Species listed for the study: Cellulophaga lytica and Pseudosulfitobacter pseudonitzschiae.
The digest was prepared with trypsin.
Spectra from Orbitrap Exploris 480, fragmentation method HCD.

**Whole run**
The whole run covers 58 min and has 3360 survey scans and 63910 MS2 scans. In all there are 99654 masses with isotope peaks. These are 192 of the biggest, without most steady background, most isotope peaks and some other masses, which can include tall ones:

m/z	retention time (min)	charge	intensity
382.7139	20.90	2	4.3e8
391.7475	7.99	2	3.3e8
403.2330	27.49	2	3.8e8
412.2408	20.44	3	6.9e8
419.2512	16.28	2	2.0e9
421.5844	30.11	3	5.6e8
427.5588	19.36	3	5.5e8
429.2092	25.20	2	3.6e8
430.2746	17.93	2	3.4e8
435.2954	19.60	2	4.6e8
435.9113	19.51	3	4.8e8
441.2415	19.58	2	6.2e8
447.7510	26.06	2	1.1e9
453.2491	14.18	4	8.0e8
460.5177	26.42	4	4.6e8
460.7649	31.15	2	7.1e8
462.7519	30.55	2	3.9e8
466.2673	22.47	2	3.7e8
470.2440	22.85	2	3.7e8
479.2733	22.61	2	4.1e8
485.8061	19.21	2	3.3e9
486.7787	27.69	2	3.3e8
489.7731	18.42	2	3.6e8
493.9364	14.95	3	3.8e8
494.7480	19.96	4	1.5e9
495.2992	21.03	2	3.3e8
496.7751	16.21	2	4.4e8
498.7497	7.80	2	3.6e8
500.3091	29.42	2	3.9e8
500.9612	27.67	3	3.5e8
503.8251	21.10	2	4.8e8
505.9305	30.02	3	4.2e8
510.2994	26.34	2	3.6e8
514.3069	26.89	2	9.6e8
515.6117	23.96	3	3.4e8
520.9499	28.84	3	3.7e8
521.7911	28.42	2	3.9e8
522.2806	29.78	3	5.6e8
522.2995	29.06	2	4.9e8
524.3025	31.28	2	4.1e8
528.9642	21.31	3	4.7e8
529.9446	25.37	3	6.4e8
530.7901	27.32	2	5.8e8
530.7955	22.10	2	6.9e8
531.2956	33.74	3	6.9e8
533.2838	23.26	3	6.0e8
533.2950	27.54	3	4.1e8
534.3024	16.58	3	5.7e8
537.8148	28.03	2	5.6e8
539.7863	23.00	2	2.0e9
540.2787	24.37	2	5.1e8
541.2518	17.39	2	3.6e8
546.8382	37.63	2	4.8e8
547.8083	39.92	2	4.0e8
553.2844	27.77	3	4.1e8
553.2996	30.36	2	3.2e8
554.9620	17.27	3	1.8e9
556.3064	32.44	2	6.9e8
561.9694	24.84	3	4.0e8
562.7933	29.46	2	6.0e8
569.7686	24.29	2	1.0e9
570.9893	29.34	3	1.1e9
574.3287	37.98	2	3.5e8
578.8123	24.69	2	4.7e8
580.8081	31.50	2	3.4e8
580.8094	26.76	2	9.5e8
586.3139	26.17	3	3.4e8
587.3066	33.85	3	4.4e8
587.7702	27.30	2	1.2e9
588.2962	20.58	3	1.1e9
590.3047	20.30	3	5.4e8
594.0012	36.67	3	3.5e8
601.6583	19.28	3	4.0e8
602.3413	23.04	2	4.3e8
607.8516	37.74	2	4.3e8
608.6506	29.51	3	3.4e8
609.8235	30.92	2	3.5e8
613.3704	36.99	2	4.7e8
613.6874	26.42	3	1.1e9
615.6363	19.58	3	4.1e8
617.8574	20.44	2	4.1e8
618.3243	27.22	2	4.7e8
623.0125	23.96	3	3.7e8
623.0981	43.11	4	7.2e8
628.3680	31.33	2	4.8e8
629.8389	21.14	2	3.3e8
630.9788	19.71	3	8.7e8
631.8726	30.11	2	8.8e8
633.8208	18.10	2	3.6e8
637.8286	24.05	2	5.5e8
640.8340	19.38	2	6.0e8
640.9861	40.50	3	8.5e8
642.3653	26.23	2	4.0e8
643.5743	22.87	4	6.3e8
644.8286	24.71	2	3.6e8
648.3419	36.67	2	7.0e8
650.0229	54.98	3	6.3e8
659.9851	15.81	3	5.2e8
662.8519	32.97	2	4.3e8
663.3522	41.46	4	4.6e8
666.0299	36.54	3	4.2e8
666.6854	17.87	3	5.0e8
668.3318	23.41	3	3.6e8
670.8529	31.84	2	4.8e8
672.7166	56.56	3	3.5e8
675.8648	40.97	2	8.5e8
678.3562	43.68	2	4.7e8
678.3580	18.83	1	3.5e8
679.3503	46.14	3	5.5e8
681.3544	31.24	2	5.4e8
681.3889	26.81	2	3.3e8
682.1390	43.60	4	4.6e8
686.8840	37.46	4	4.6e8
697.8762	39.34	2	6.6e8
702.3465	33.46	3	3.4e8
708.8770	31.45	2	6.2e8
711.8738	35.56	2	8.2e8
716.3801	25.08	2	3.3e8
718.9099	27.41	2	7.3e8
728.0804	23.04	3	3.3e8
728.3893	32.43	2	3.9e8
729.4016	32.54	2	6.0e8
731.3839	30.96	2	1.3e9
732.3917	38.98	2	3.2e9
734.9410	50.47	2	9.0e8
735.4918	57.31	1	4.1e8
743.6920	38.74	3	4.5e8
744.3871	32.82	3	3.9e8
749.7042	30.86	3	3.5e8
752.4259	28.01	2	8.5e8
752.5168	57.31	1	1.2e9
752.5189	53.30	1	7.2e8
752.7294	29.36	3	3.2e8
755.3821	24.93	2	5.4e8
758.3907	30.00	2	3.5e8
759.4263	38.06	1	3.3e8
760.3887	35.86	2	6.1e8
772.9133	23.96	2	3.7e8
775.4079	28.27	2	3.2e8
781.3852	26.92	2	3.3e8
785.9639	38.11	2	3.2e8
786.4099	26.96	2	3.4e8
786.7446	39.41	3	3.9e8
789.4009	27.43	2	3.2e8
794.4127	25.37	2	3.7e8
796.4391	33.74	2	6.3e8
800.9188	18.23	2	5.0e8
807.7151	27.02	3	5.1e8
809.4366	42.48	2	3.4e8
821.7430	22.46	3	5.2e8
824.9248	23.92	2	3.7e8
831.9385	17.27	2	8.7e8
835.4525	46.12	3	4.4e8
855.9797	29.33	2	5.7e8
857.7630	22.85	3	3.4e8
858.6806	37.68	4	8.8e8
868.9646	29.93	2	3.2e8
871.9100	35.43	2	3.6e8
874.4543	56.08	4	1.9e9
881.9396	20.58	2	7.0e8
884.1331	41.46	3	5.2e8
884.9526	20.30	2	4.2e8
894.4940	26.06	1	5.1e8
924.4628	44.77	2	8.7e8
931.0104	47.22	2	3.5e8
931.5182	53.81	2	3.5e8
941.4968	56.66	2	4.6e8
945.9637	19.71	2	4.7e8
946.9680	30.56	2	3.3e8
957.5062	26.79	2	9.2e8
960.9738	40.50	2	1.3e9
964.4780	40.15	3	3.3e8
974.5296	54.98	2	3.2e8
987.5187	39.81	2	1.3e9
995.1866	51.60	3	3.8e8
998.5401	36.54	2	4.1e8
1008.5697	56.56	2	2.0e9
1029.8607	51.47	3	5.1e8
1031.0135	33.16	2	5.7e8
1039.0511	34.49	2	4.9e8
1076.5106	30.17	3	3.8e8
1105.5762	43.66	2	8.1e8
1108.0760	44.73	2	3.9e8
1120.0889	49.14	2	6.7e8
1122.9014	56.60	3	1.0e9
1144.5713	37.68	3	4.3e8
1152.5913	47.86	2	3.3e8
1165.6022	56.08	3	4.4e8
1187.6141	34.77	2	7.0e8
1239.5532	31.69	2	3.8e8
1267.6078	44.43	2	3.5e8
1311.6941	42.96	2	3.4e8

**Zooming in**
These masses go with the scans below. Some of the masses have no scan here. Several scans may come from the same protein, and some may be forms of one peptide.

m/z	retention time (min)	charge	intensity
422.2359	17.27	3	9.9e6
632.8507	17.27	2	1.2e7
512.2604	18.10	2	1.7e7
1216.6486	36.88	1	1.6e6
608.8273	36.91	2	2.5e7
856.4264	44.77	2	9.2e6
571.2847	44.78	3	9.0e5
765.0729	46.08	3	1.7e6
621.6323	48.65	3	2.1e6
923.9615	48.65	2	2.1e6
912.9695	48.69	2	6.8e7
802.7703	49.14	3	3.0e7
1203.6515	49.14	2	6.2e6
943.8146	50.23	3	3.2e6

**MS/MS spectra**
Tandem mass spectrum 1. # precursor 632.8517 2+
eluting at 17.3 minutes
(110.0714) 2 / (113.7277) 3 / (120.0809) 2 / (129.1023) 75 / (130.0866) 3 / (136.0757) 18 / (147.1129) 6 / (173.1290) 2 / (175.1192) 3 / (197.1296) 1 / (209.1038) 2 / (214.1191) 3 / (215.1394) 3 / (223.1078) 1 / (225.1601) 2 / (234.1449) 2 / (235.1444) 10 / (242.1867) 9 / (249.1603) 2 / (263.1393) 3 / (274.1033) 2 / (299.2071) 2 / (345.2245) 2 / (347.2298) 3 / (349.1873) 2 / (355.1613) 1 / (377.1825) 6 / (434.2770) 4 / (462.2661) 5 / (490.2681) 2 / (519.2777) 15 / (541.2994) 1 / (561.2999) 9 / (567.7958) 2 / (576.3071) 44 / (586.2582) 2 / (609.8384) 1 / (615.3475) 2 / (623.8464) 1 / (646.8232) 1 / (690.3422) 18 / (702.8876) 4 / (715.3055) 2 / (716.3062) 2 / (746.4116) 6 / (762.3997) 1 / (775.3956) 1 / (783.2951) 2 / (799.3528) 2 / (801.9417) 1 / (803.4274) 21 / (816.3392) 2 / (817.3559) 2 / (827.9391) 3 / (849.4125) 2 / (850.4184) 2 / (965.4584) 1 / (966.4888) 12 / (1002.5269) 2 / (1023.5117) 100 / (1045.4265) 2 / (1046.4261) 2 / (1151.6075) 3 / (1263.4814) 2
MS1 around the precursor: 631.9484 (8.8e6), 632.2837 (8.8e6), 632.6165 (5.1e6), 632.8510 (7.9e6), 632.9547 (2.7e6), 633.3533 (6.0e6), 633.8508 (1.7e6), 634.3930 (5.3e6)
Peptide call: IKGYIESEVAR - confident
Marked peaks: y(1) at 175.1192 | y(3) at 345.2245 | y(5) at 561.2999 | y(6) at 690.3422 | y(7) at 803.4274 | y(8) at 966.4888 | y(9) at 1023.5117 | y(10) at 1151.6075 | y(10)(2+) at 576.3071 | b(2) at 242.1867 | b(3) at 299.2071 | y(10)-17(2+) at 567.7958 | b(2)-17 at 225.1601 | p-18(2+) at 623.8464 | internal KGY at 349.1873 | immonium Y at 136.0757

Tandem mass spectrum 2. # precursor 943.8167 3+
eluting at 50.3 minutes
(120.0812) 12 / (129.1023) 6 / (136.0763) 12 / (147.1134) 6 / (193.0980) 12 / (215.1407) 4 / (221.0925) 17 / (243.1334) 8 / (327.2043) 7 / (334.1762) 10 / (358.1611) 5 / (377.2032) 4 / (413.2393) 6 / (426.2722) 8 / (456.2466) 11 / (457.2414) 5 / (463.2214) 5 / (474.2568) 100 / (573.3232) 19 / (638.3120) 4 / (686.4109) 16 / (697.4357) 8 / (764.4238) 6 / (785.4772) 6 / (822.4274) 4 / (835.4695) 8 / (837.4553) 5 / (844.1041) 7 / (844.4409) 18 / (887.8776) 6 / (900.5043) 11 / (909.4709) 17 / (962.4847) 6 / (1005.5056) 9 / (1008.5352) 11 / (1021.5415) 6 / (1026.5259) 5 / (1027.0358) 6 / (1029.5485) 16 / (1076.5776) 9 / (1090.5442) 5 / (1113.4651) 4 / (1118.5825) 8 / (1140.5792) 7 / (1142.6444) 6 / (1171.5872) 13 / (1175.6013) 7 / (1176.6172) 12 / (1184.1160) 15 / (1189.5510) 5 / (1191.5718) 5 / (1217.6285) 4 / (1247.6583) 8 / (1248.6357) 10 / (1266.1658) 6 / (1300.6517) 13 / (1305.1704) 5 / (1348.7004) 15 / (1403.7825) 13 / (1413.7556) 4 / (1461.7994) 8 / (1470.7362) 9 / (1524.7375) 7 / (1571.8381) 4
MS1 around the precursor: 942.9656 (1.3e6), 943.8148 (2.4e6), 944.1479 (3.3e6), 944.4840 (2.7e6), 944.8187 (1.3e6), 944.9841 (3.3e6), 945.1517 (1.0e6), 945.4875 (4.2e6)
Peptide call: GYIESEVARLGFSDYLEDVLVPTEK - confident
Marked peaks: y(1) at 147.1134 | y(3) at 377.2032 | y(4) at 474.2568 | y(5) at 573.3232 | y(6) at 686.4109 | y(7) at 785.4772 | y(8) at 900.5043 | y(9) at 1029.5485 | y(10) at 1142.6444 | y(18)(2+) at 1026.5259 | y(20)(2+) at 1140.5792 | y(21)(2+) at 1184.1160 | y(22)(2+) at 1248.6357 | y(23)(2+) at 1305.1704 | b(2) at 221.0925 | b(3) at 334.1762 | b(4) at 463.2214 | b(9) at 1005.5056 | b(10) at 1118.5825 | b(11) at 1175.6013 | b(14) at 1524.7375 | y(1)-18 at 129.1023 | y(4)-18 at 456.2466 | a(2) at 193.0980 | internal IE-28 at 215.1407 | internal IE at 243.1334 | internal LED at 358.1611 | immonium F at 120.0812 | immonium Y at 136.0763 | y(18)(2+) 13C at 1027.0358

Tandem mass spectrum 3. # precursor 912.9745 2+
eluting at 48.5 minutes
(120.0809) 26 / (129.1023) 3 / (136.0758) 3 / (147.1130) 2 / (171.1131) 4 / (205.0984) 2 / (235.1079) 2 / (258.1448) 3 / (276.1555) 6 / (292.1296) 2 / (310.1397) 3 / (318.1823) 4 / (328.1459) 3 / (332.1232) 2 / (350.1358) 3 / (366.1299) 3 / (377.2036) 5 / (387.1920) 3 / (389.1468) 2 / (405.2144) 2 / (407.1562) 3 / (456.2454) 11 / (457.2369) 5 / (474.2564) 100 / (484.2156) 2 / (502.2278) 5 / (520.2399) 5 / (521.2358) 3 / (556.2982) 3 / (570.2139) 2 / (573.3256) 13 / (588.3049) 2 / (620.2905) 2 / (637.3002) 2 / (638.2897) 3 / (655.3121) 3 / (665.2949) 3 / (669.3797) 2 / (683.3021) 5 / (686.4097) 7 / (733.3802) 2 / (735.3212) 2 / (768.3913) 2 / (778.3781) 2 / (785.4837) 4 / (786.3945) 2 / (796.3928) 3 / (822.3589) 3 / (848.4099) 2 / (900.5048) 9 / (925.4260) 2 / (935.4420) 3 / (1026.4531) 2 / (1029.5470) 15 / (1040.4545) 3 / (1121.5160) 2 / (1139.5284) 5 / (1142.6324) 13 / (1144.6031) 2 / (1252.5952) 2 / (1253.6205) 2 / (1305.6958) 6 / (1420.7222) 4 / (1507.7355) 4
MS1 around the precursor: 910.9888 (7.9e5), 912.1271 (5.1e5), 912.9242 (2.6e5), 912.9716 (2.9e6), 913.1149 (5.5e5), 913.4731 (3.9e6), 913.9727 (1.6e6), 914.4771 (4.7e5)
Relative to scan 2, this peptide measures about 1004.49 Da lighter. Shared peaks include that scan's y(3), y(4), y(5), y(6), y(7), y(8), y(9) and y(10). Moved by the same mass: scan 2's b(11) to 171.1131 (b(2) here), b(14) to 520.2399 (b(5) here).
Peptide call: LGFSDYLEDVLVPTEK - fairly confident
Marked peaks: y(1) at 147.1130 | y(2) at 276.1555 | y(3) at 377.2036 | y(4) at 474.2564 | y(5) at 573.3256 | y(6) at 686.4097 | y(7) at 785.4837 | y(8) at 900.5048 | y(9) at 1029.5470 | y(10) at 1142.6324 | y(11) at 1305.6958 | y(12) at 1420.7222 | b(2) at 171.1131 | b(3) at 318.1823 | b(4) at 405.2144 | b(5) at 520.2399 | b(6) at 683.3021 | b(7) at 796.3928 | b(8) at 925.4260 | b(9) at 1040.4545 | b(10) at 1139.5284 | y(1)-18 at 129.1023 | y(2)-18 at 258.1448 | y(4)-18 at 456.2454 | y(5)-17 at 556.2982 | y(6)-17 at 669.3797 | b(5)-18 at 502.2278 | b(6)-18 at 665.2949 | b(7)-18 at 778.3781 | b(10)-18 at 1121.5160 | a(6) at 655.3121 | a(7) at 768.3913 | internal GF at 205.0984 | internal FS at 235.1079 | internal GFS at 292.1296 | internal FSD-18 at 332.1232 | internal FSD at 350.1358 | internal SDY at 366.1299 | internal GFSD at 407.1562 | immonium F at 120.0809 | immonium Y at 136.0758

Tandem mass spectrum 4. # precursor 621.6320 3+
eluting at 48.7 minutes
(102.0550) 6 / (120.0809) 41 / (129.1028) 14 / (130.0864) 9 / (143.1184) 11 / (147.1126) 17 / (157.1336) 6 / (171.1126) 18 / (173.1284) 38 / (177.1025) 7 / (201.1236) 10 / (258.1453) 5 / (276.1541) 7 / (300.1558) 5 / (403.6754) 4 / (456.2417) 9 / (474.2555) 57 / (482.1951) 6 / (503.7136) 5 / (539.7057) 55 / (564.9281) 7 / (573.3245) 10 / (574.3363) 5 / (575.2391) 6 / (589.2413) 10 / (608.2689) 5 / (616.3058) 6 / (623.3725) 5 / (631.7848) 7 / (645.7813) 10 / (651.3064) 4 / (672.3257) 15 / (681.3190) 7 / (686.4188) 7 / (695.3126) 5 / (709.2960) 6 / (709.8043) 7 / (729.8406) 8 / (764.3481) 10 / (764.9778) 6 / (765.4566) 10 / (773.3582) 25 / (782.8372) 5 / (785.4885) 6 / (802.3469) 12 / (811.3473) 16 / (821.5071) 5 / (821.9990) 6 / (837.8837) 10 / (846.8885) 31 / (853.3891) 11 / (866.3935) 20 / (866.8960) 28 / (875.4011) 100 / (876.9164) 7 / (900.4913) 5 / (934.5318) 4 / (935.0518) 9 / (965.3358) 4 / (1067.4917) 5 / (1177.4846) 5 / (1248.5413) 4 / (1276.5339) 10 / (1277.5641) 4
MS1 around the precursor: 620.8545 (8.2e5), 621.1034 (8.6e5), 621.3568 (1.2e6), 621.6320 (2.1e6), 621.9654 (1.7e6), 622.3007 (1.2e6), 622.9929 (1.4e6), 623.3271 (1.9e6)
Relative to scan 3, this peptide measures about 37.94 Da heavier. Recurring here: that scan's b(2), y(1), y(2), y(4), y(5), y(6), y(7) and y(8). Shifted by that mass: scan 3's b(10) to 1177.4846, y(9) to 1067.4917.
Peptide call: LGFSDYLEDVLVPTEK, carrying a calcium ion in place of two protons (+37.947 Da) at an undetermined site - fairly confident
Marked peaks: y(1) at 147.1126 | y(2) at 276.1541 | y(4) at 474.2555 | y(5) at 573.3245 | y(6) at 686.4188 | y(7) at 785.4885 | y(8) at 900.4913 | y(9) at 1067.4917 | y(11)(2+) at 672.3257 | y(12)(2+) at 729.8406 | y(13)(2+) at 773.3582 | y(14)(2+) at 846.8885 | y(14)(3+) at 564.9281 | y(15)(2+) at 875.4011 | b(2) at 171.1126 | b(10) at 1177.4846 | y(1)-18 at 129.1028 | y(1)-17 at 130.0864 | y(2)-18 at 258.1453 | y(4)-18 at 456.2417 | y(13)-18(2+) at 764.3481 | y(14)-18(2+) at 837.8837 | y(15)-18(2+) at 866.3935 | y(15)-17(2+) at 866.8960 | a(2) at 143.1184 | immonium E at 102.0550 | immonium F at 120.0809

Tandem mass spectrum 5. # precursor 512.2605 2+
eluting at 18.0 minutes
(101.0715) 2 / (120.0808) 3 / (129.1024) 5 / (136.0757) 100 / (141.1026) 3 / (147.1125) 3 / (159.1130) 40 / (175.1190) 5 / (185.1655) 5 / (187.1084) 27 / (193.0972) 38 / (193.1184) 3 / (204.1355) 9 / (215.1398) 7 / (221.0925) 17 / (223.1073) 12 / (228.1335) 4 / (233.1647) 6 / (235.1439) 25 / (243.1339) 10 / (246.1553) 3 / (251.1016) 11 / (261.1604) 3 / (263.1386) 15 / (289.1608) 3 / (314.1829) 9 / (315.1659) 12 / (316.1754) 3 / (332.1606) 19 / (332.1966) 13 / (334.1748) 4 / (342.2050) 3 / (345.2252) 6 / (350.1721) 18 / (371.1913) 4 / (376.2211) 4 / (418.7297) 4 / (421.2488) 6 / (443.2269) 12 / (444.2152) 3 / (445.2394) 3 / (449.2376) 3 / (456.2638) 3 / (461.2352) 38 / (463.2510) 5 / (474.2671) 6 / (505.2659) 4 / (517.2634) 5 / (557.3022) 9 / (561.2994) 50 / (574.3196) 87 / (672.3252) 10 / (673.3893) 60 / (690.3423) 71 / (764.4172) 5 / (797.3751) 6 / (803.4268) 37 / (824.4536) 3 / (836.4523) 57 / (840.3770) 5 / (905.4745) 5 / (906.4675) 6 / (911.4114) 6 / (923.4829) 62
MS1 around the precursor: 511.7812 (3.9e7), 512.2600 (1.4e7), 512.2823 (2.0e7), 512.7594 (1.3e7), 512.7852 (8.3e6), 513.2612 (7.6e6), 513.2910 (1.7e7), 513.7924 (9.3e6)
Against scan 1, the neutral mass is about 241.18 Da lighter. The peaks in common include that scan's y(1), y(3), y(5), y(6) and y(7).
Peptide call: GYIESEVAR - confident
Marked peaks: y(1) at 175.1190 | y(2) at 246.1553 | y(3) at 345.2252 | y(4) at 474.2671 | y(5) at 561.2994 | y(6) at 690.3423 | y(7) at 803.4268 | b(2) at 221.0925 | b(3) at 334.1748 | y(6)-18 at 672.3252 | a(2) at 193.0972 | immonium Y at 136.0757
Apparently also in the isolation window: VSYVIEQGK/2 at m/z 511.78, with y(1) at 147.1125 | b(2) at 187.1084 | y(2) at 204.1355 | b(3) at 350.1721 | b(4) at 449.2376 | y(4) at 461.2352 | y(5) at 574.3196 | y(6) at 673.3893 | y(7) at 836.4523 | y(8) at 923.4829

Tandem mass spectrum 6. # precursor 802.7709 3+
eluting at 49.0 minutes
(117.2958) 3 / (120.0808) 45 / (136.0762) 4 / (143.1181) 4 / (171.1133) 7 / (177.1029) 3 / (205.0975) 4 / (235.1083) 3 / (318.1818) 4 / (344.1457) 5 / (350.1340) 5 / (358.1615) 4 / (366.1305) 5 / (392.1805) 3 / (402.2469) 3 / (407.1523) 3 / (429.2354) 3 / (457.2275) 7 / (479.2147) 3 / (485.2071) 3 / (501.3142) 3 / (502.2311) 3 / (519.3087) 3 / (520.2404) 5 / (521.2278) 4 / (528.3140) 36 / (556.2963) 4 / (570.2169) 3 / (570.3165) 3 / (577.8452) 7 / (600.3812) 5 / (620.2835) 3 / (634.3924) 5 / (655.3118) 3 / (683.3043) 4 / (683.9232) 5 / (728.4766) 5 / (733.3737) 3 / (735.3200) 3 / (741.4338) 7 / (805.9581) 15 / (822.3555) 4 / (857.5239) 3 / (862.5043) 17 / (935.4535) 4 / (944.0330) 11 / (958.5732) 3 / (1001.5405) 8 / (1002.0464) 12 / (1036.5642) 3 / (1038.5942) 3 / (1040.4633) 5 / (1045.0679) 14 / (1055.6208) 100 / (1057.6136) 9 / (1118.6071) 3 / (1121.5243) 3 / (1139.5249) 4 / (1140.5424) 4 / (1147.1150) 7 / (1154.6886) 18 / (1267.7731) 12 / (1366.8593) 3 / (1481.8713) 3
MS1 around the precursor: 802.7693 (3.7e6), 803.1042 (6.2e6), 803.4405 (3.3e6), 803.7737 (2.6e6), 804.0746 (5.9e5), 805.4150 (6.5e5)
Against scan 3, this peptide measures about 581.36 Da heavier. Recurring here: scan 3's b(2), b(3), b(5), b(6), b(9) and b(10). Moved by the same mass: that scan's y(1) to 728.4766 (y(6) here), y(2) to 857.5239 (y(7) here), y(3) to 958.5732 (y(8) here), y(4) to 1055.6208 (y(9) here), y(5) to 1154.6886 (y(10) here).
Peptide call: LGFSDYLEDVLVPTEKVVQVR - confident
Marked peaks: y(3) at 402.2469 | y(4) at 501.3142 | y(5) at 600.3812 | y(6) at 728.4766 | y(7) at 857.5239 | y(8) at 958.5732 | y(9) at 1055.6208 | y(9)(2+) at 528.3140 | y(10) at 1154.6886 | y(10)(2+) at 577.8452 | y(11) at 1267.7731 | y(11)(2+) at 634.3924 | y(12) at 1366.8593 | y(12)(2+) at 683.9232 | y(13) at 1481.8713 | y(13)(2+) at 741.4338 | y(14)(2+) at 805.9581 | y(15)(2+) at 862.5043 | y(16)(2+) at 944.0330 | y(17)(2+) at 1001.5405 | y(18)(2+) at 1045.0679 | y(19)(2+) at 1118.6071 | y(20)(2+) at 1147.1150 | b(2) at 171.1133 | b(3) at 318.1818 | b(5) at 520.2404 | b(6) at 683.3043 | b(9) at 1040.4633 | b(10) at 1139.5249 | y(9)-17 at 1038.5942 | y(9)-18(2+) at 519.3087 | y(18)-17(2+) at 1036.5642 | b(5)-18 at 502.2311 | b(10)-18 at 1121.5243 | a(2) at 143.1181 | a(6) at 655.3118 | internal GF-28 at 177.1029 | internal GF at 205.0975 | internal FS at 235.1083 | internal EDV at 344.1457 | internal FSD at 350.1340 | internal LED at 358.1615 | internal SDY at 366.1305 | internal DYL at 392.1805 | internal LEDV at 457.2275 | internal SDYL at 479.2147 | internal DYLE at 521.2278 | immonium F at 120.0808 | immonium Y at 136.0762 | y(17)(2+) 13C at 1002.0464

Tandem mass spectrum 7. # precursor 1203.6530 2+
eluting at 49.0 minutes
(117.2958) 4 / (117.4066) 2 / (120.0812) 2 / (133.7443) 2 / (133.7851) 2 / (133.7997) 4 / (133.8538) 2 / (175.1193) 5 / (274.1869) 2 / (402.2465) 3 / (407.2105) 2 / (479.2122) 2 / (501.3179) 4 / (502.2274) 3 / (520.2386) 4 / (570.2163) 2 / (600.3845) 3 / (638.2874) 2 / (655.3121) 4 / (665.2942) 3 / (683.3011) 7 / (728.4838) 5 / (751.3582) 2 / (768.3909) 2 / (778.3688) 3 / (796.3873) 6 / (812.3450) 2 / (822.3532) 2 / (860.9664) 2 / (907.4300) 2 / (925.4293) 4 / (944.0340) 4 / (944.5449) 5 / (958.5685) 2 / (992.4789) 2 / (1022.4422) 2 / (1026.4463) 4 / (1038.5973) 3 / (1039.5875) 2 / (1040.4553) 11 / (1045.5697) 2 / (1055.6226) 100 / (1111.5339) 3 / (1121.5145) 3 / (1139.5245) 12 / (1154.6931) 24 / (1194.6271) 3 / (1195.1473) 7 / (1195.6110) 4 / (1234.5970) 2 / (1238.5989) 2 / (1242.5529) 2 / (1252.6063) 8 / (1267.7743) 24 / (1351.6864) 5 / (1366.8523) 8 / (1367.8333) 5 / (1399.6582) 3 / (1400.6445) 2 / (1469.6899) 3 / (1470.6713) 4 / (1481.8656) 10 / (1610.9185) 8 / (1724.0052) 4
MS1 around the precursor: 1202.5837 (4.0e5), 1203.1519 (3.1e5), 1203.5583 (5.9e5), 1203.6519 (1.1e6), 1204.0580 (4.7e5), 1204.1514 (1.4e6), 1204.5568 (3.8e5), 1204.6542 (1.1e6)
The same neutral mass as scan 6, at another charge and at about the same time. Recurring here: scan 6's y(6), y(8), y(9), y(10), y(11), y(12), y(13) and y(16)(2+).
Peptide call: LGFSDYLEDVLVPTEKVVQVR - confident
Marked peaks: y(1) at 175.1193 | y(2) at 274.1869 | y(3) at 402.2465 | y(4) at 501.3179 | y(5) at 600.3845 | y(6) at 728.4838 | y(8) at 958.5685 | y(9) at 1055.6226 | y(10) at 1154.6931 | y(11) at 1267.7743 | y(12) at 1366.8523 | y(13) at 1481.8656 | y(14) at 1610.9185 | y(15) at 1724.0052 | y(16)(2+) at 944.0340 | b(5) at 520.2386 | b(6) at 683.3011 | b(7) at 796.3873 | b(8) at 925.4293 | b(9) at 1040.4553 | b(10) at 1139.5245 | b(11) at 1252.6063 | b(12) at 1351.6864 | y(9)-17 at 1038.5973 | b(5)-18 at 502.2274 | b(6)-18 at 665.2942 | b(7)-18 at 778.3688 | b(8)-18 at 907.4300 | b(9)-18 at 1022.4422 | b(10)-18 at 1121.5145 | b(11)-18 at 1234.5970 | a(6) at 655.3121 | a(7) at 768.3909 | a(10) at 1111.5339 | p-18(2+) at 1194.6271 | p-17(2+) at 1195.1473 | internal SDYL at 479.2122 | immonium F at 120.0812

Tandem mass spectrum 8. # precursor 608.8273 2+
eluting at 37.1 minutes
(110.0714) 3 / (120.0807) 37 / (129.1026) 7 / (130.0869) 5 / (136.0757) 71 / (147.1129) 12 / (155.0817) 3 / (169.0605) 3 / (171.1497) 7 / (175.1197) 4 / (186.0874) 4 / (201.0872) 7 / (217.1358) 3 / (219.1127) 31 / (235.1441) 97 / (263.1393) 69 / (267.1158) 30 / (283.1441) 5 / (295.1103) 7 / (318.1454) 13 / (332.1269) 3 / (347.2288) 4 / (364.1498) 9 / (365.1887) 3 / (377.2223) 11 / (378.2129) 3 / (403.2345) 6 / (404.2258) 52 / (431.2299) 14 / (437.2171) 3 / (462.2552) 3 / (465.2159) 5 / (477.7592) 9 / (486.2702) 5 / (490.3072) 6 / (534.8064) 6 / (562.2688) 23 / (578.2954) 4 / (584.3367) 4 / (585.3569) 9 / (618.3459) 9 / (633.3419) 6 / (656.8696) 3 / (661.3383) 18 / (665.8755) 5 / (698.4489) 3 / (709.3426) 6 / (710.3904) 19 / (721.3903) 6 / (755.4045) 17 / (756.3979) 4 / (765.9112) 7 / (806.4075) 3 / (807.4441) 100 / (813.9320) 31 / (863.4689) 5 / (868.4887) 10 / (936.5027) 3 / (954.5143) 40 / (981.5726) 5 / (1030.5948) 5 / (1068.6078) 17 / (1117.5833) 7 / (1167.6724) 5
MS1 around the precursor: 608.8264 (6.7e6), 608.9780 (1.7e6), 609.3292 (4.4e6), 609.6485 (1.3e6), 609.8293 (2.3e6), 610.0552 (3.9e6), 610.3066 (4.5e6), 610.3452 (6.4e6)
Peptide call: VYFPGYIMVK - confident
Marked peaks: y(1) at 147.1129 | y(3) at 377.2223 | y(4) at 490.3072 | y(6) at 710.3904 | y(7) at 807.4441 | y(7)(2+) at 404.2258 | y(8) at 954.5143 | y(8)(2+) at 477.7592 | y(9) at 1117.5833 | b(2) at 263.1393 | y(1)-18 at 129.1026 | y(1)-17 at 130.0869 | a(2) at 235.1441 | internal PG at 155.0817 | internal PGY at 318.1454 | internal PGYI at 431.2299 | internal YFPG at 465.2159 | internal PGYIM at 562.2688 | internal PGYIMV at 661.3383 | immonium F at 120.0807 | immonium Y at 136.0757
Apparently also in the isolation window: YMAEYVSLIHGVDSLK/3 at m/z 608.98, with b(2) at 295.1103 | y(3) at 347.2288 | y(4) at 462.2552 | y(6) at 618.3459 | y(7) at 755.4045 | y(8) at 868.4887 | y(9) at 981.5726 | y(10) at 1068.6078 | y(11) at 1167.6724

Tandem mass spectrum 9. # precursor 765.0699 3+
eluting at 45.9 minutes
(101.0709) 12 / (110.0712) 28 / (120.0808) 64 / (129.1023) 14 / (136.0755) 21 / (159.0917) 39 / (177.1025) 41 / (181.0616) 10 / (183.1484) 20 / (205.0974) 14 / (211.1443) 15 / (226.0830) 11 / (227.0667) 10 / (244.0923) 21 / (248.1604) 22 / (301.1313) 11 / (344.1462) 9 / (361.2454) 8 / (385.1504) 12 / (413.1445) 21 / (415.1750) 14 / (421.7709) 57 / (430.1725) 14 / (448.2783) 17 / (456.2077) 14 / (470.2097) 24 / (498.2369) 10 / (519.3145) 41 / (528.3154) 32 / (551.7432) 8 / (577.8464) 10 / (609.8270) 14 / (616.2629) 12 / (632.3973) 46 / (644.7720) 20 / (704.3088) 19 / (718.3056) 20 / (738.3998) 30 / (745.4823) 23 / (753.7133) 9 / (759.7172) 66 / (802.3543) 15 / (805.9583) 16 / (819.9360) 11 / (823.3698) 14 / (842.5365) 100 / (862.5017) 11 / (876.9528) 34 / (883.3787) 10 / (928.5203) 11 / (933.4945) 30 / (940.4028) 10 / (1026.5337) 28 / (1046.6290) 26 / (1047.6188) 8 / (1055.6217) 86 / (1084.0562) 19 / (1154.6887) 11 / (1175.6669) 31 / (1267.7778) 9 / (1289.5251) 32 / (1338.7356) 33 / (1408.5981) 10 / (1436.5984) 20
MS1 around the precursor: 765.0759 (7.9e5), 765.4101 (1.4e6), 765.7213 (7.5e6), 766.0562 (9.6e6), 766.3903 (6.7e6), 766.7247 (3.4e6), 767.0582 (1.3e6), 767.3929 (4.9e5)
Against scan 6, the neutral mass is about 113.10 Da lighter. The peaks in common include scan 6's y(9), y(9)(2+), y(10), y(10)(2+), y(11), y(14)(2+) and y(15)(2+).
Peptide call: GFSDYLEDVLVPTEKVVQVR - leaning
Marked peaks: y(9) at 1055.6217 | y(9)(2+) at 528.3154 | y(10) at 1154.6887 | y(10)(2+) at 577.8464 | y(11) at 1267.7778 | y(14)(2+) at 805.9583 | y(15)(2+) at 862.5017 | b(2) at 205.0974 | y(9)-18(2+) at 519.3145 | a(2) at 177.1025 | internal EDV at 344.1462 | immonium Q at 101.0709 | immonium F at 120.0808 | immonium Y at 136.0755

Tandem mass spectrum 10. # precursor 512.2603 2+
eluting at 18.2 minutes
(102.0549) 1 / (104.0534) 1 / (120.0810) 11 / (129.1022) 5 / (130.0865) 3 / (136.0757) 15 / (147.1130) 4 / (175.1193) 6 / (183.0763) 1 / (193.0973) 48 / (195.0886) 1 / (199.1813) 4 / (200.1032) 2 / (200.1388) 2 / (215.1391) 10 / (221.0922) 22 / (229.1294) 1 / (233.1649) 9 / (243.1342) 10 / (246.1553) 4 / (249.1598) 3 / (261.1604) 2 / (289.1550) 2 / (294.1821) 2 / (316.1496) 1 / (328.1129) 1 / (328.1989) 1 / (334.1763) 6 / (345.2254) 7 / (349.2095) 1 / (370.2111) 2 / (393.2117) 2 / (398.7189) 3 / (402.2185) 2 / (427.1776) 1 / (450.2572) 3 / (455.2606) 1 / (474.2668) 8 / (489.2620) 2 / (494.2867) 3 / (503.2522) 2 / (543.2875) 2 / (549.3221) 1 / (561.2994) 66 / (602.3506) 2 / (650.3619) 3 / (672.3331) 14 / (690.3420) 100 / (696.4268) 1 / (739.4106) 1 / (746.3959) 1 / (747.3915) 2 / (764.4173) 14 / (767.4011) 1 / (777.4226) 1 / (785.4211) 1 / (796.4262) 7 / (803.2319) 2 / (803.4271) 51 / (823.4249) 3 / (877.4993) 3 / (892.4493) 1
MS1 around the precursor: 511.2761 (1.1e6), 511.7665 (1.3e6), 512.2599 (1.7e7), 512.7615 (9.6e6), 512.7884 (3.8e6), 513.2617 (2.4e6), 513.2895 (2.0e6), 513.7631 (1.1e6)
The same precursor as scan 5 and at about the same time. Shared peaks include that scan's b(3), y(1), y(2), y(3), y(4), y(5), y(6) and y(7).
Peptide call: GYIESEVAR - confident
Marked peaks: y(1) at 175.1193 | y(2) at 246.1553 | y(3) at 345.2254 | y(4) at 474.2668 | y(5) at 561.2994 | y(6) at 690.3420 | y(7) at 803.4271 | y(7)(2+) at 402.2185 | b(2) at 221.0922 | b(3) at 334.1763 | y(2)-17 at 229.1294 | y(3)-17 at 328.1989 | y(5)-18 at 543.2875 | y(6)-18 at 672.3331 | y(7)-18 at 785.4211 | y(7)-18(2+) at 393.2117 | a(2) at 193.0973 | p-18(2+) at 503.2522 | internal IE-28 at 215.1391 | internal IE at 243.1342 | internal SEV at 316.1496 | immonium E at 102.0549 | immonium Y at 136.0757
Apparently also in the isolation window: FLNTVTTTK/2 at m/z 512.79, with y(1) at 147.1130 | b(2) at 261.1604 | y(3) at 349.2095 | y(4) at 450.2572 | y(5) at 549.3221 | y(7) at 764.4173 | y(8) at 877.4993

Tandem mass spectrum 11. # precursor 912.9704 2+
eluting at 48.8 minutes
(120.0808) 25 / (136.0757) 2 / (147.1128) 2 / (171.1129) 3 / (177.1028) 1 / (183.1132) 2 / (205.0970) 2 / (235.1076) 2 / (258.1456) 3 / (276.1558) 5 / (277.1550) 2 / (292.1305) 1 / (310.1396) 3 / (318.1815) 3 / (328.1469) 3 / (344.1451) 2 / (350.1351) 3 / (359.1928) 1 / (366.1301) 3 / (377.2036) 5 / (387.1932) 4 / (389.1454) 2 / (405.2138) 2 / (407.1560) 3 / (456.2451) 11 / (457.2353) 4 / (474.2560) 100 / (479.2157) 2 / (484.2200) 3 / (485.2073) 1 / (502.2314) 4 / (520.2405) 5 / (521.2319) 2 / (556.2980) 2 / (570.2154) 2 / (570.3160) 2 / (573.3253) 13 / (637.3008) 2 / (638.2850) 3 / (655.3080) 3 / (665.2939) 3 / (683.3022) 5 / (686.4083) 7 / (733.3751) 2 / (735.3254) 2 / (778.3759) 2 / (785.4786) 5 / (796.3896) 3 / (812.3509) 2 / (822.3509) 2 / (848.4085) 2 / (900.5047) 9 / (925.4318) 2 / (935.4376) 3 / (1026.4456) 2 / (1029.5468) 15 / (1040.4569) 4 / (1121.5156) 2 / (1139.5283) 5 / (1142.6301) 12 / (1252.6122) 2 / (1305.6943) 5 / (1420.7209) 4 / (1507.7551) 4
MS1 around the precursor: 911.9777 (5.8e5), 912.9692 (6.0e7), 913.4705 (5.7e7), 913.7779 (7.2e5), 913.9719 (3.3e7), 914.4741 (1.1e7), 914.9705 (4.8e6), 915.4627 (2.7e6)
Same precursor as scan 3 and at about the same time. Recurring here: scan 3's y(5), y(6), y(7), y(8), y(9), y(10), y(11) and y(12).
Peptide call: LGFSDYLEDVLVPTEK - confident
Marked peaks: y(1) at 147.1128 | y(2) at 276.1558 | y(3) at 377.2036 | y(4) at 474.2560 | y(5) at 573.3253 | y(6) at 686.4083 | y(7) at 785.4786 | y(8) at 900.5047 | y(9) at 1029.5468 | y(10) at 1142.6301 | y(11) at 1305.6943 | y(12) at 1420.7209 | y(13) at 1507.7551 | b(2) at 171.1129 | b(3) at 318.1815 | b(4) at 405.2138 | b(5) at 520.2405 | b(6) at 683.3022 | b(7) at 796.3896 | b(8) at 925.4318 | b(9) at 1040.4569 | b(10) at 1139.5283 | b(11) at 1252.6122 | y(2)-18 at 258.1456 | y(3)-18 at 359.1928 | y(4)-18 at 456.2451 | y(5)-17 at 556.2980 | b(5)-18 at 502.2314 | b(6)-18 at 665.2939 | b(7)-18 at 778.3759 | b(10)-18 at 1121.5156 | a(6) at 655.3080 | internal GF-28 at 177.1028 | internal GF at 205.0970 | internal FS at 235.1076 | internal YL at 277.1550 | internal GFS at 292.1305 | internal EDV at 344.1451 | internal FSD at 350.1351 | internal SDY at 366.1301 | internal GFSD at 407.1560 | internal SDYL at 479.2157 | immonium F at 120.0808 | immonium Y at 136.0757

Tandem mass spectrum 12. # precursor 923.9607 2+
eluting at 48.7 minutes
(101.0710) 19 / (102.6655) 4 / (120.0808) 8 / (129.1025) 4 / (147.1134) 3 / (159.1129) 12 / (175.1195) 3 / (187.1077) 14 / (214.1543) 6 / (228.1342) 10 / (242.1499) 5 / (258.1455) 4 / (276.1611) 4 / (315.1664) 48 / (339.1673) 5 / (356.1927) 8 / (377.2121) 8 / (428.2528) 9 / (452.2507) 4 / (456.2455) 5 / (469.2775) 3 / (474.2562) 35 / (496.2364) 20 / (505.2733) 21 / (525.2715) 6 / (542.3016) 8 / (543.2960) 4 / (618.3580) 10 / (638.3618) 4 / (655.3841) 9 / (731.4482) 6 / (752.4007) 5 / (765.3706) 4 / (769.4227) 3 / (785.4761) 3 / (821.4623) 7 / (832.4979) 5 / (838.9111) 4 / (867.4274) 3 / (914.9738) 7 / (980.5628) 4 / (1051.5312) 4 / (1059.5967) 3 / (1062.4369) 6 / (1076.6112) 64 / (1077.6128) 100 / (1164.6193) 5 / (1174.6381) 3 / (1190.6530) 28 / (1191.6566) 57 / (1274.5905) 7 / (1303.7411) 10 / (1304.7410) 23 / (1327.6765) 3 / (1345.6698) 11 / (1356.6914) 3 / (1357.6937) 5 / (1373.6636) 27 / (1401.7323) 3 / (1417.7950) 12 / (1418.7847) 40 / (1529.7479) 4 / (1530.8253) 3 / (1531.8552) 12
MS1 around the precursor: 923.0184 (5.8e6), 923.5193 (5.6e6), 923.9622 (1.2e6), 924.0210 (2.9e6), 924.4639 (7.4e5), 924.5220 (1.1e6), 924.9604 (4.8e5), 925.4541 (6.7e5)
Compared with scan 3, the neutral mass is about 21.97 Da heavier. Shared peaks include scan 3's y(1), y(4) and y(7). Moved by the same mass: scan 3's b(9) to 1062.4369, y(9) to 1051.5312, y(10) to 1164.6193, y(11) to 1327.6765.
Peptide call: LGFSDYLEDVLVPTEK with a sodium ion in place of a proton (+21.982 Da); the site is not settled - fairly confident
Marked peaks: y(1) at 147.1134 | y(4) at 474.2562 | y(7) at 785.4761 | y(9) at 1051.5312 | y(10) at 1164.6193 | y(11) at 1327.6765 | y(13) at 1529.7479 | y(13)(2+) at 765.3706 | y(14)(2+) at 838.9111 | y(15)(2+) at 867.4274 | b(9) at 1062.4369 | b(11) at 1274.5905 | b(12) at 1373.6636 | y(1)-18 at 129.1025 | y(2)-18 at 258.1455 | y(4)-18 at 456.2455 | a(12) at 1345.6698 | immonium F at 120.0808

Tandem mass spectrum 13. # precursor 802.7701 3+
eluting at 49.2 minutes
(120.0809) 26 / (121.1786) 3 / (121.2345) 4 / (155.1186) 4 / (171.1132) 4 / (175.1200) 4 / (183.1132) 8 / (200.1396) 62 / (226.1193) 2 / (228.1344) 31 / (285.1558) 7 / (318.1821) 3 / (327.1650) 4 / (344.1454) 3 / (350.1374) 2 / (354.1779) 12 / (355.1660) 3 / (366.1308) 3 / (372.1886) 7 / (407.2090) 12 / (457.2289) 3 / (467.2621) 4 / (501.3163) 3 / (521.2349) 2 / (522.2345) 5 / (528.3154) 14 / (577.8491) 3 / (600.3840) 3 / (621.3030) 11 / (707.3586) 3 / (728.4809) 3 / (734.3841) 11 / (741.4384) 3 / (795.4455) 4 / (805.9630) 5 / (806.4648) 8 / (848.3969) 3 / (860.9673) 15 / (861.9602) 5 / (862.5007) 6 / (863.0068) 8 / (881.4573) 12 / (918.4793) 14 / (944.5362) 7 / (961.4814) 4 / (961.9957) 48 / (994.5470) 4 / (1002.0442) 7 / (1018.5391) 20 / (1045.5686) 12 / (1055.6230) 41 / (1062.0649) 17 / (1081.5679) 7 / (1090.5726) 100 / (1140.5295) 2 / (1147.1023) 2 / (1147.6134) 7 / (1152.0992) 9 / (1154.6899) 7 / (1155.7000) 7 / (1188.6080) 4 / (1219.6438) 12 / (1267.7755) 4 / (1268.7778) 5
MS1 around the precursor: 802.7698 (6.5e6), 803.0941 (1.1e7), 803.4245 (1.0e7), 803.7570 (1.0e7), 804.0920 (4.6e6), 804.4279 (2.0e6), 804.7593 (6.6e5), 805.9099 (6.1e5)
Same precursor as scan 6 and at about the same time. The peaks in common include that scan's y(9)(2+), y(10), y(10)(2+), y(11), y(13)(2+), y(14)(2+), y(15)(2+) and y(20)(2+).
Peptide call: LGFSDYLEDVLVPTEKVVQVR - confident
Marked peaks: y(1) at 175.1200 | y(4) at 501.3163 | y(5) at 600.3840 | y(6) at 728.4809 | y(9) at 1055.6230 | y(9)(2+) at 528.3154 | y(10) at 1154.6899 | y(10)(2+) at 577.8491 | y(11) at 1267.7755 | y(13)(2+) at 741.4384 | y(14)(2+) at 805.9630 | y(15)(2+) at 862.5007 | y(20)(2+) at 1147.1023 | b(2) at 171.1132 | b(3) at 318.1821 | immonium F at 120.0809 | y(14)(2+) 13C at 806.4648 | y(15)(2+) 13C at 863.0068 | y(10) 13C at 1155.7000 | y(11) 13C at 1268.7778
Apparently also in the isolation window: NLGSISDMTRLPGALFIVDTMR/3 at m/z 803.09, with b(2) at 228.1344 | b(3) at 285.1558 | b(4) at 372.1886 | y(3) at 407.2090 | y(4) at 522.2345 | y(5) at 621.3030 | y(6) at 734.3841 | y(7) at 881.4573 | y(8) at 994.5470 | b(11) at 1188.6080

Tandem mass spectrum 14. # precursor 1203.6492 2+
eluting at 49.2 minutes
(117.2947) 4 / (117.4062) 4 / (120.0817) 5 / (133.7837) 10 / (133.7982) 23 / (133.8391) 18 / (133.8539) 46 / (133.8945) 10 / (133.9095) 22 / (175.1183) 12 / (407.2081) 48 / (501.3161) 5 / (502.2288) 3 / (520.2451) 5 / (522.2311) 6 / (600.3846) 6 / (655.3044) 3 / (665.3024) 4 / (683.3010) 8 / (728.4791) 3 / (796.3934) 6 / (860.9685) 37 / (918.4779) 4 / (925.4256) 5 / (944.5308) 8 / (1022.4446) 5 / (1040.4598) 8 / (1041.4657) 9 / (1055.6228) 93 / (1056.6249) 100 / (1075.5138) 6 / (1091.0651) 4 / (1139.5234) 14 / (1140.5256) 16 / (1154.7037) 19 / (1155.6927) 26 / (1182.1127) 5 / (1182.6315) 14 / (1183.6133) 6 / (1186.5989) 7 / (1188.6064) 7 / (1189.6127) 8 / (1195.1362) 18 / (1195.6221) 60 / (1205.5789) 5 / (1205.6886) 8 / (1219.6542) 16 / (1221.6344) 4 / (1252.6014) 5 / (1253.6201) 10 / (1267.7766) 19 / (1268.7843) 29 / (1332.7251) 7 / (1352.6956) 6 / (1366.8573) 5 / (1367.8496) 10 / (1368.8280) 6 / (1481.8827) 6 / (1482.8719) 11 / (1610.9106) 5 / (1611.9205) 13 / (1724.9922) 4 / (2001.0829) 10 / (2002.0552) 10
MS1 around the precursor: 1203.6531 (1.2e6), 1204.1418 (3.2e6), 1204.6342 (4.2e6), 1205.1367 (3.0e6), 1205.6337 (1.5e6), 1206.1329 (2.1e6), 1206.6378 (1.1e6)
Same neutral mass as scan 13, in a different charge state and at about the same time. Recurring here: that scan's y(1), y(4), y(5), y(6), y(9), y(10) and y(11).
Peptide call: LGFSDYLEDVLVPTEKVVQVR - confident
Marked peaks: y(1) at 175.1183 | y(4) at 501.3161 | y(5) at 600.3846 | y(6) at 728.4791 | y(9) at 1055.6228 | y(10) at 1154.7037 | y(11) at 1267.7766 | y(12) at 1366.8573 | y(13) at 1481.8827 | y(14) at 1610.9106 | y(17) at 2002.0552 | b(5) at 520.2451 | b(6) at 683.3010 | b(7) at 796.3934 | b(8) at 925.4256 | b(9) at 1040.4598 | b(10) at 1139.5234 | b(11) at 1252.6014 | b(5)-18 at 502.2288 | b(6)-18 at 665.3024 | b(9)-18 at 1022.4446 | p-17(2+) at 1195.1362 | immonium F at 120.0817 | b(9) 13C at 1041.4657 | y(9) 13C at 1056.6249 | b(10) 13C at 1140.5256 | y(11) 13C at 1268.7843

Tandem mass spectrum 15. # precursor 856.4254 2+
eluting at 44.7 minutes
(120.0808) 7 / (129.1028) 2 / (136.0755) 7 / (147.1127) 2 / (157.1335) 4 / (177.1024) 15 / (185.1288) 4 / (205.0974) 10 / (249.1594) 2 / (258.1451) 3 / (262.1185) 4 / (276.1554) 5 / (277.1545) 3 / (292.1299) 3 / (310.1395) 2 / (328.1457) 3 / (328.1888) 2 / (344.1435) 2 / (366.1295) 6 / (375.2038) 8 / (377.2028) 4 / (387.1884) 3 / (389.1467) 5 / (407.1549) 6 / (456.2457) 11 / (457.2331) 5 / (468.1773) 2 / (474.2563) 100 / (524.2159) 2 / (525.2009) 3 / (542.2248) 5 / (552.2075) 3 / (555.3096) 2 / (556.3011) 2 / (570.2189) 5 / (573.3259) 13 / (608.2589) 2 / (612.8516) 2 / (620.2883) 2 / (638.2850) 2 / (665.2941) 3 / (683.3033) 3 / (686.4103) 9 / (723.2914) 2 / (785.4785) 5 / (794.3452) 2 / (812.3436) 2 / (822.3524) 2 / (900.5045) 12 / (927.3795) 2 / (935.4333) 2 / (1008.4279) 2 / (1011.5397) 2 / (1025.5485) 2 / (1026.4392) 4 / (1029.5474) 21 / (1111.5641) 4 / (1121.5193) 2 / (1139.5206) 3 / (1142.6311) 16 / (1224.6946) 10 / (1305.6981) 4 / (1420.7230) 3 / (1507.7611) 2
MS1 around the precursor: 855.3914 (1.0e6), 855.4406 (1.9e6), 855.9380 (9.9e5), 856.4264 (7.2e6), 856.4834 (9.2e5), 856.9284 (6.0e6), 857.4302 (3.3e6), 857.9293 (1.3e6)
Relative to scan 11, the neutral mass is about 113.09 Da lighter. Recurring here: scan 11's y(6), y(7), y(8), y(9), y(10), y(11), y(12) and y(13). Moved by the same mass: scan 11's b(3) to 205.0974 (b(2) here), b(4) to 292.1299 (b(3) here), b(5) to 407.1549 (b(4) here), b(6) to 570.2189 (b(5) here), b(7) to 683.3033 (b(6) here).
Peptide call: GFSDYLEDVLVPTEK - confident
Marked peaks: y(1) at 147.1127 | y(2) at 276.1554 | y(3) at 377.2028 | y(4) at 474.2563 | y(5) at 573.3259 | y(6) at 686.4103 | y(7) at 785.4785 | y(8) at 900.5045 | y(9) at 1029.5474 | y(10) at 1142.6311 | y(11) at 1305.6981 | y(12) at 1420.7230 | y(13) at 1507.7611 | b(2) at 205.0974 | b(3) at 292.1299 | b(4) at 407.1549 | b(5) at 570.2189 | b(6) at 683.3033 | b(7) at 812.3436 | b(8) at 927.3795 | b(9) at 1026.4392 | b(10) at 1139.5206 | y(1)-18 at 129.1028 | y(2)-18 at 258.1451 | y(4)-18 at 456.2457 | y(4)-17 at 457.2331 | y(5)-18 at 555.3096 | y(5)-17 at 556.3011 | y(9)-18 at 1011.5397 | b(4)-18 at 389.1467 | b(5)-18 at 552.2075 | b(6)-18 at 665.2941 | b(7)-18 at 794.3452 | b(9)-18 at 1008.4279 | b(10)-18 at 1121.5193 | a(2) at 177.1024 | a(5) at 542.2248 | internal YL-28 at 249.1594 | internal YL at 277.1545 | internal DVL at 328.1888 | internal EDV at 344.1435 | internal SDY at 366.1295 | immonium F at 120.0808 | immonium Y at 136.0755

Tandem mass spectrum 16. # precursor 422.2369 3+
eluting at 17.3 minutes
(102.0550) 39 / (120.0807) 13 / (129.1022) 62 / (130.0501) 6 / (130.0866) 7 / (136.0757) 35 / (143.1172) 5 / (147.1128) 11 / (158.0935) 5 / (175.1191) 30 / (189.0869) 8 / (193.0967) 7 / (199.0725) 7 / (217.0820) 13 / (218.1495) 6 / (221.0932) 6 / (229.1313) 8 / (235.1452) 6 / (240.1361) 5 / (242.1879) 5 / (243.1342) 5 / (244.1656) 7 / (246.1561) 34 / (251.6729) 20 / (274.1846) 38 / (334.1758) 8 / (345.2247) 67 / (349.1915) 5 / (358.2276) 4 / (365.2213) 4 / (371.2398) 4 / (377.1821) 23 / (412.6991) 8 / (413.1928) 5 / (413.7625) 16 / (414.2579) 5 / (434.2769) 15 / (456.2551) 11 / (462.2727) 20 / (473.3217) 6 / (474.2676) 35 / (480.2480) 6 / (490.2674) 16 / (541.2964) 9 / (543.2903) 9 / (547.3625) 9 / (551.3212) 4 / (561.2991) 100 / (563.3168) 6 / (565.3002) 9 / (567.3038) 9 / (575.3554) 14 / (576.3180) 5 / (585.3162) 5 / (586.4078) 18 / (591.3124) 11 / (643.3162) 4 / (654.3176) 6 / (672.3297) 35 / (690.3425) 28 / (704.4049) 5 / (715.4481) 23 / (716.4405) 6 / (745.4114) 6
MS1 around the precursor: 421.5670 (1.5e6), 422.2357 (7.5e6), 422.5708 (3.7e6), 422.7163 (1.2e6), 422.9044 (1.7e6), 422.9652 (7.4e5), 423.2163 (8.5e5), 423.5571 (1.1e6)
Same neutral mass as scan 1, in a different charge state and at about the same time. The peaks in common include that scan's b(2), y(1), y(3), y(5) and y(6).
Peptide call: IKGYIESEVAR - confident
Marked peaks: y(1) at 175.1191 | y(2) at 246.1561 | y(3) at 345.2247 | y(4) at 474.2676 | y(5) at 561.2991 | y(6) at 690.3425 | b(2) at 242.1879 | b(4) at 462.2727 | b(5) at 575.3554 | b(6) at 704.4049 | y(1)-17 at 158.0935 | y(2)-17 at 229.1313 | y(4)-18 at 456.2551 | y(5)-18 at 543.2903 | y(6)-18 at 672.3297 | y(10)-18(2+) at 567.3038 | a(4) at 434.2769 | a(5) at 547.3625 | internal ES-28 at 189.0869 | internal GY-28 at 193.0967 | internal ES-18 at 199.0725 | internal ES at 217.0820 | internal GY at 221.0932 | internal IE at 243.1342 | internal GYI at 334.1758 | immonium E at 102.0550 | immonium Y at 136.0757

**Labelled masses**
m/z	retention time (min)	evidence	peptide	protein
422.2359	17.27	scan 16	IKGYIESEVAR	nusG
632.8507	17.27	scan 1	IKGYIESEVAR	nusG
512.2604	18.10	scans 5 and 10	GYIESEVAR	nusG
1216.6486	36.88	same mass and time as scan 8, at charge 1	VYFPGYIMVK	nusG
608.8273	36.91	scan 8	VYFPGYIMVK	nusG
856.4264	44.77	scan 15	GFSDYLEDVLVPTEK	nusG
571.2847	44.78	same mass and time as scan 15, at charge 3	GFSDYLEDVLVPTEK	nusG
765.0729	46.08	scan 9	GFSDYLEDVLVPTEKVVQVR (uncertain)	nusG, if the peptide is right
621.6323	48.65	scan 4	LGFSDYLEDVLVPTEK + a calcium ion in place of two protons (+37.947 Da) (site open)	nusG
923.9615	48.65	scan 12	LGFSDYLEDVLVPTEK + a sodium ion in place of a proton (+21.982 Da) (site open)	nusG
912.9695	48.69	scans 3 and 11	LGFSDYLEDVLVPTEK	nusG
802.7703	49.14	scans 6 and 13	LGFSDYLEDVLVPTEKVVQVR	nusG
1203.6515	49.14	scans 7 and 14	LGFSDYLEDVLVPTEKVVQVR	nusG
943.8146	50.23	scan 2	GYIESEVARLGFSDYLEDVLVPTEK	nusG

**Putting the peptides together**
- Scans 1, 2, 3, 4, 5, 6, 7, 8, 10, 11, 12, 13, 14, 15 and 16: 7 peptides of Transcription termination/antitermination protein NusG (nusG, F0RA35). These scans cover residues 22-53 and 63-72 of its 183 residues. Scan 9 may belong here too.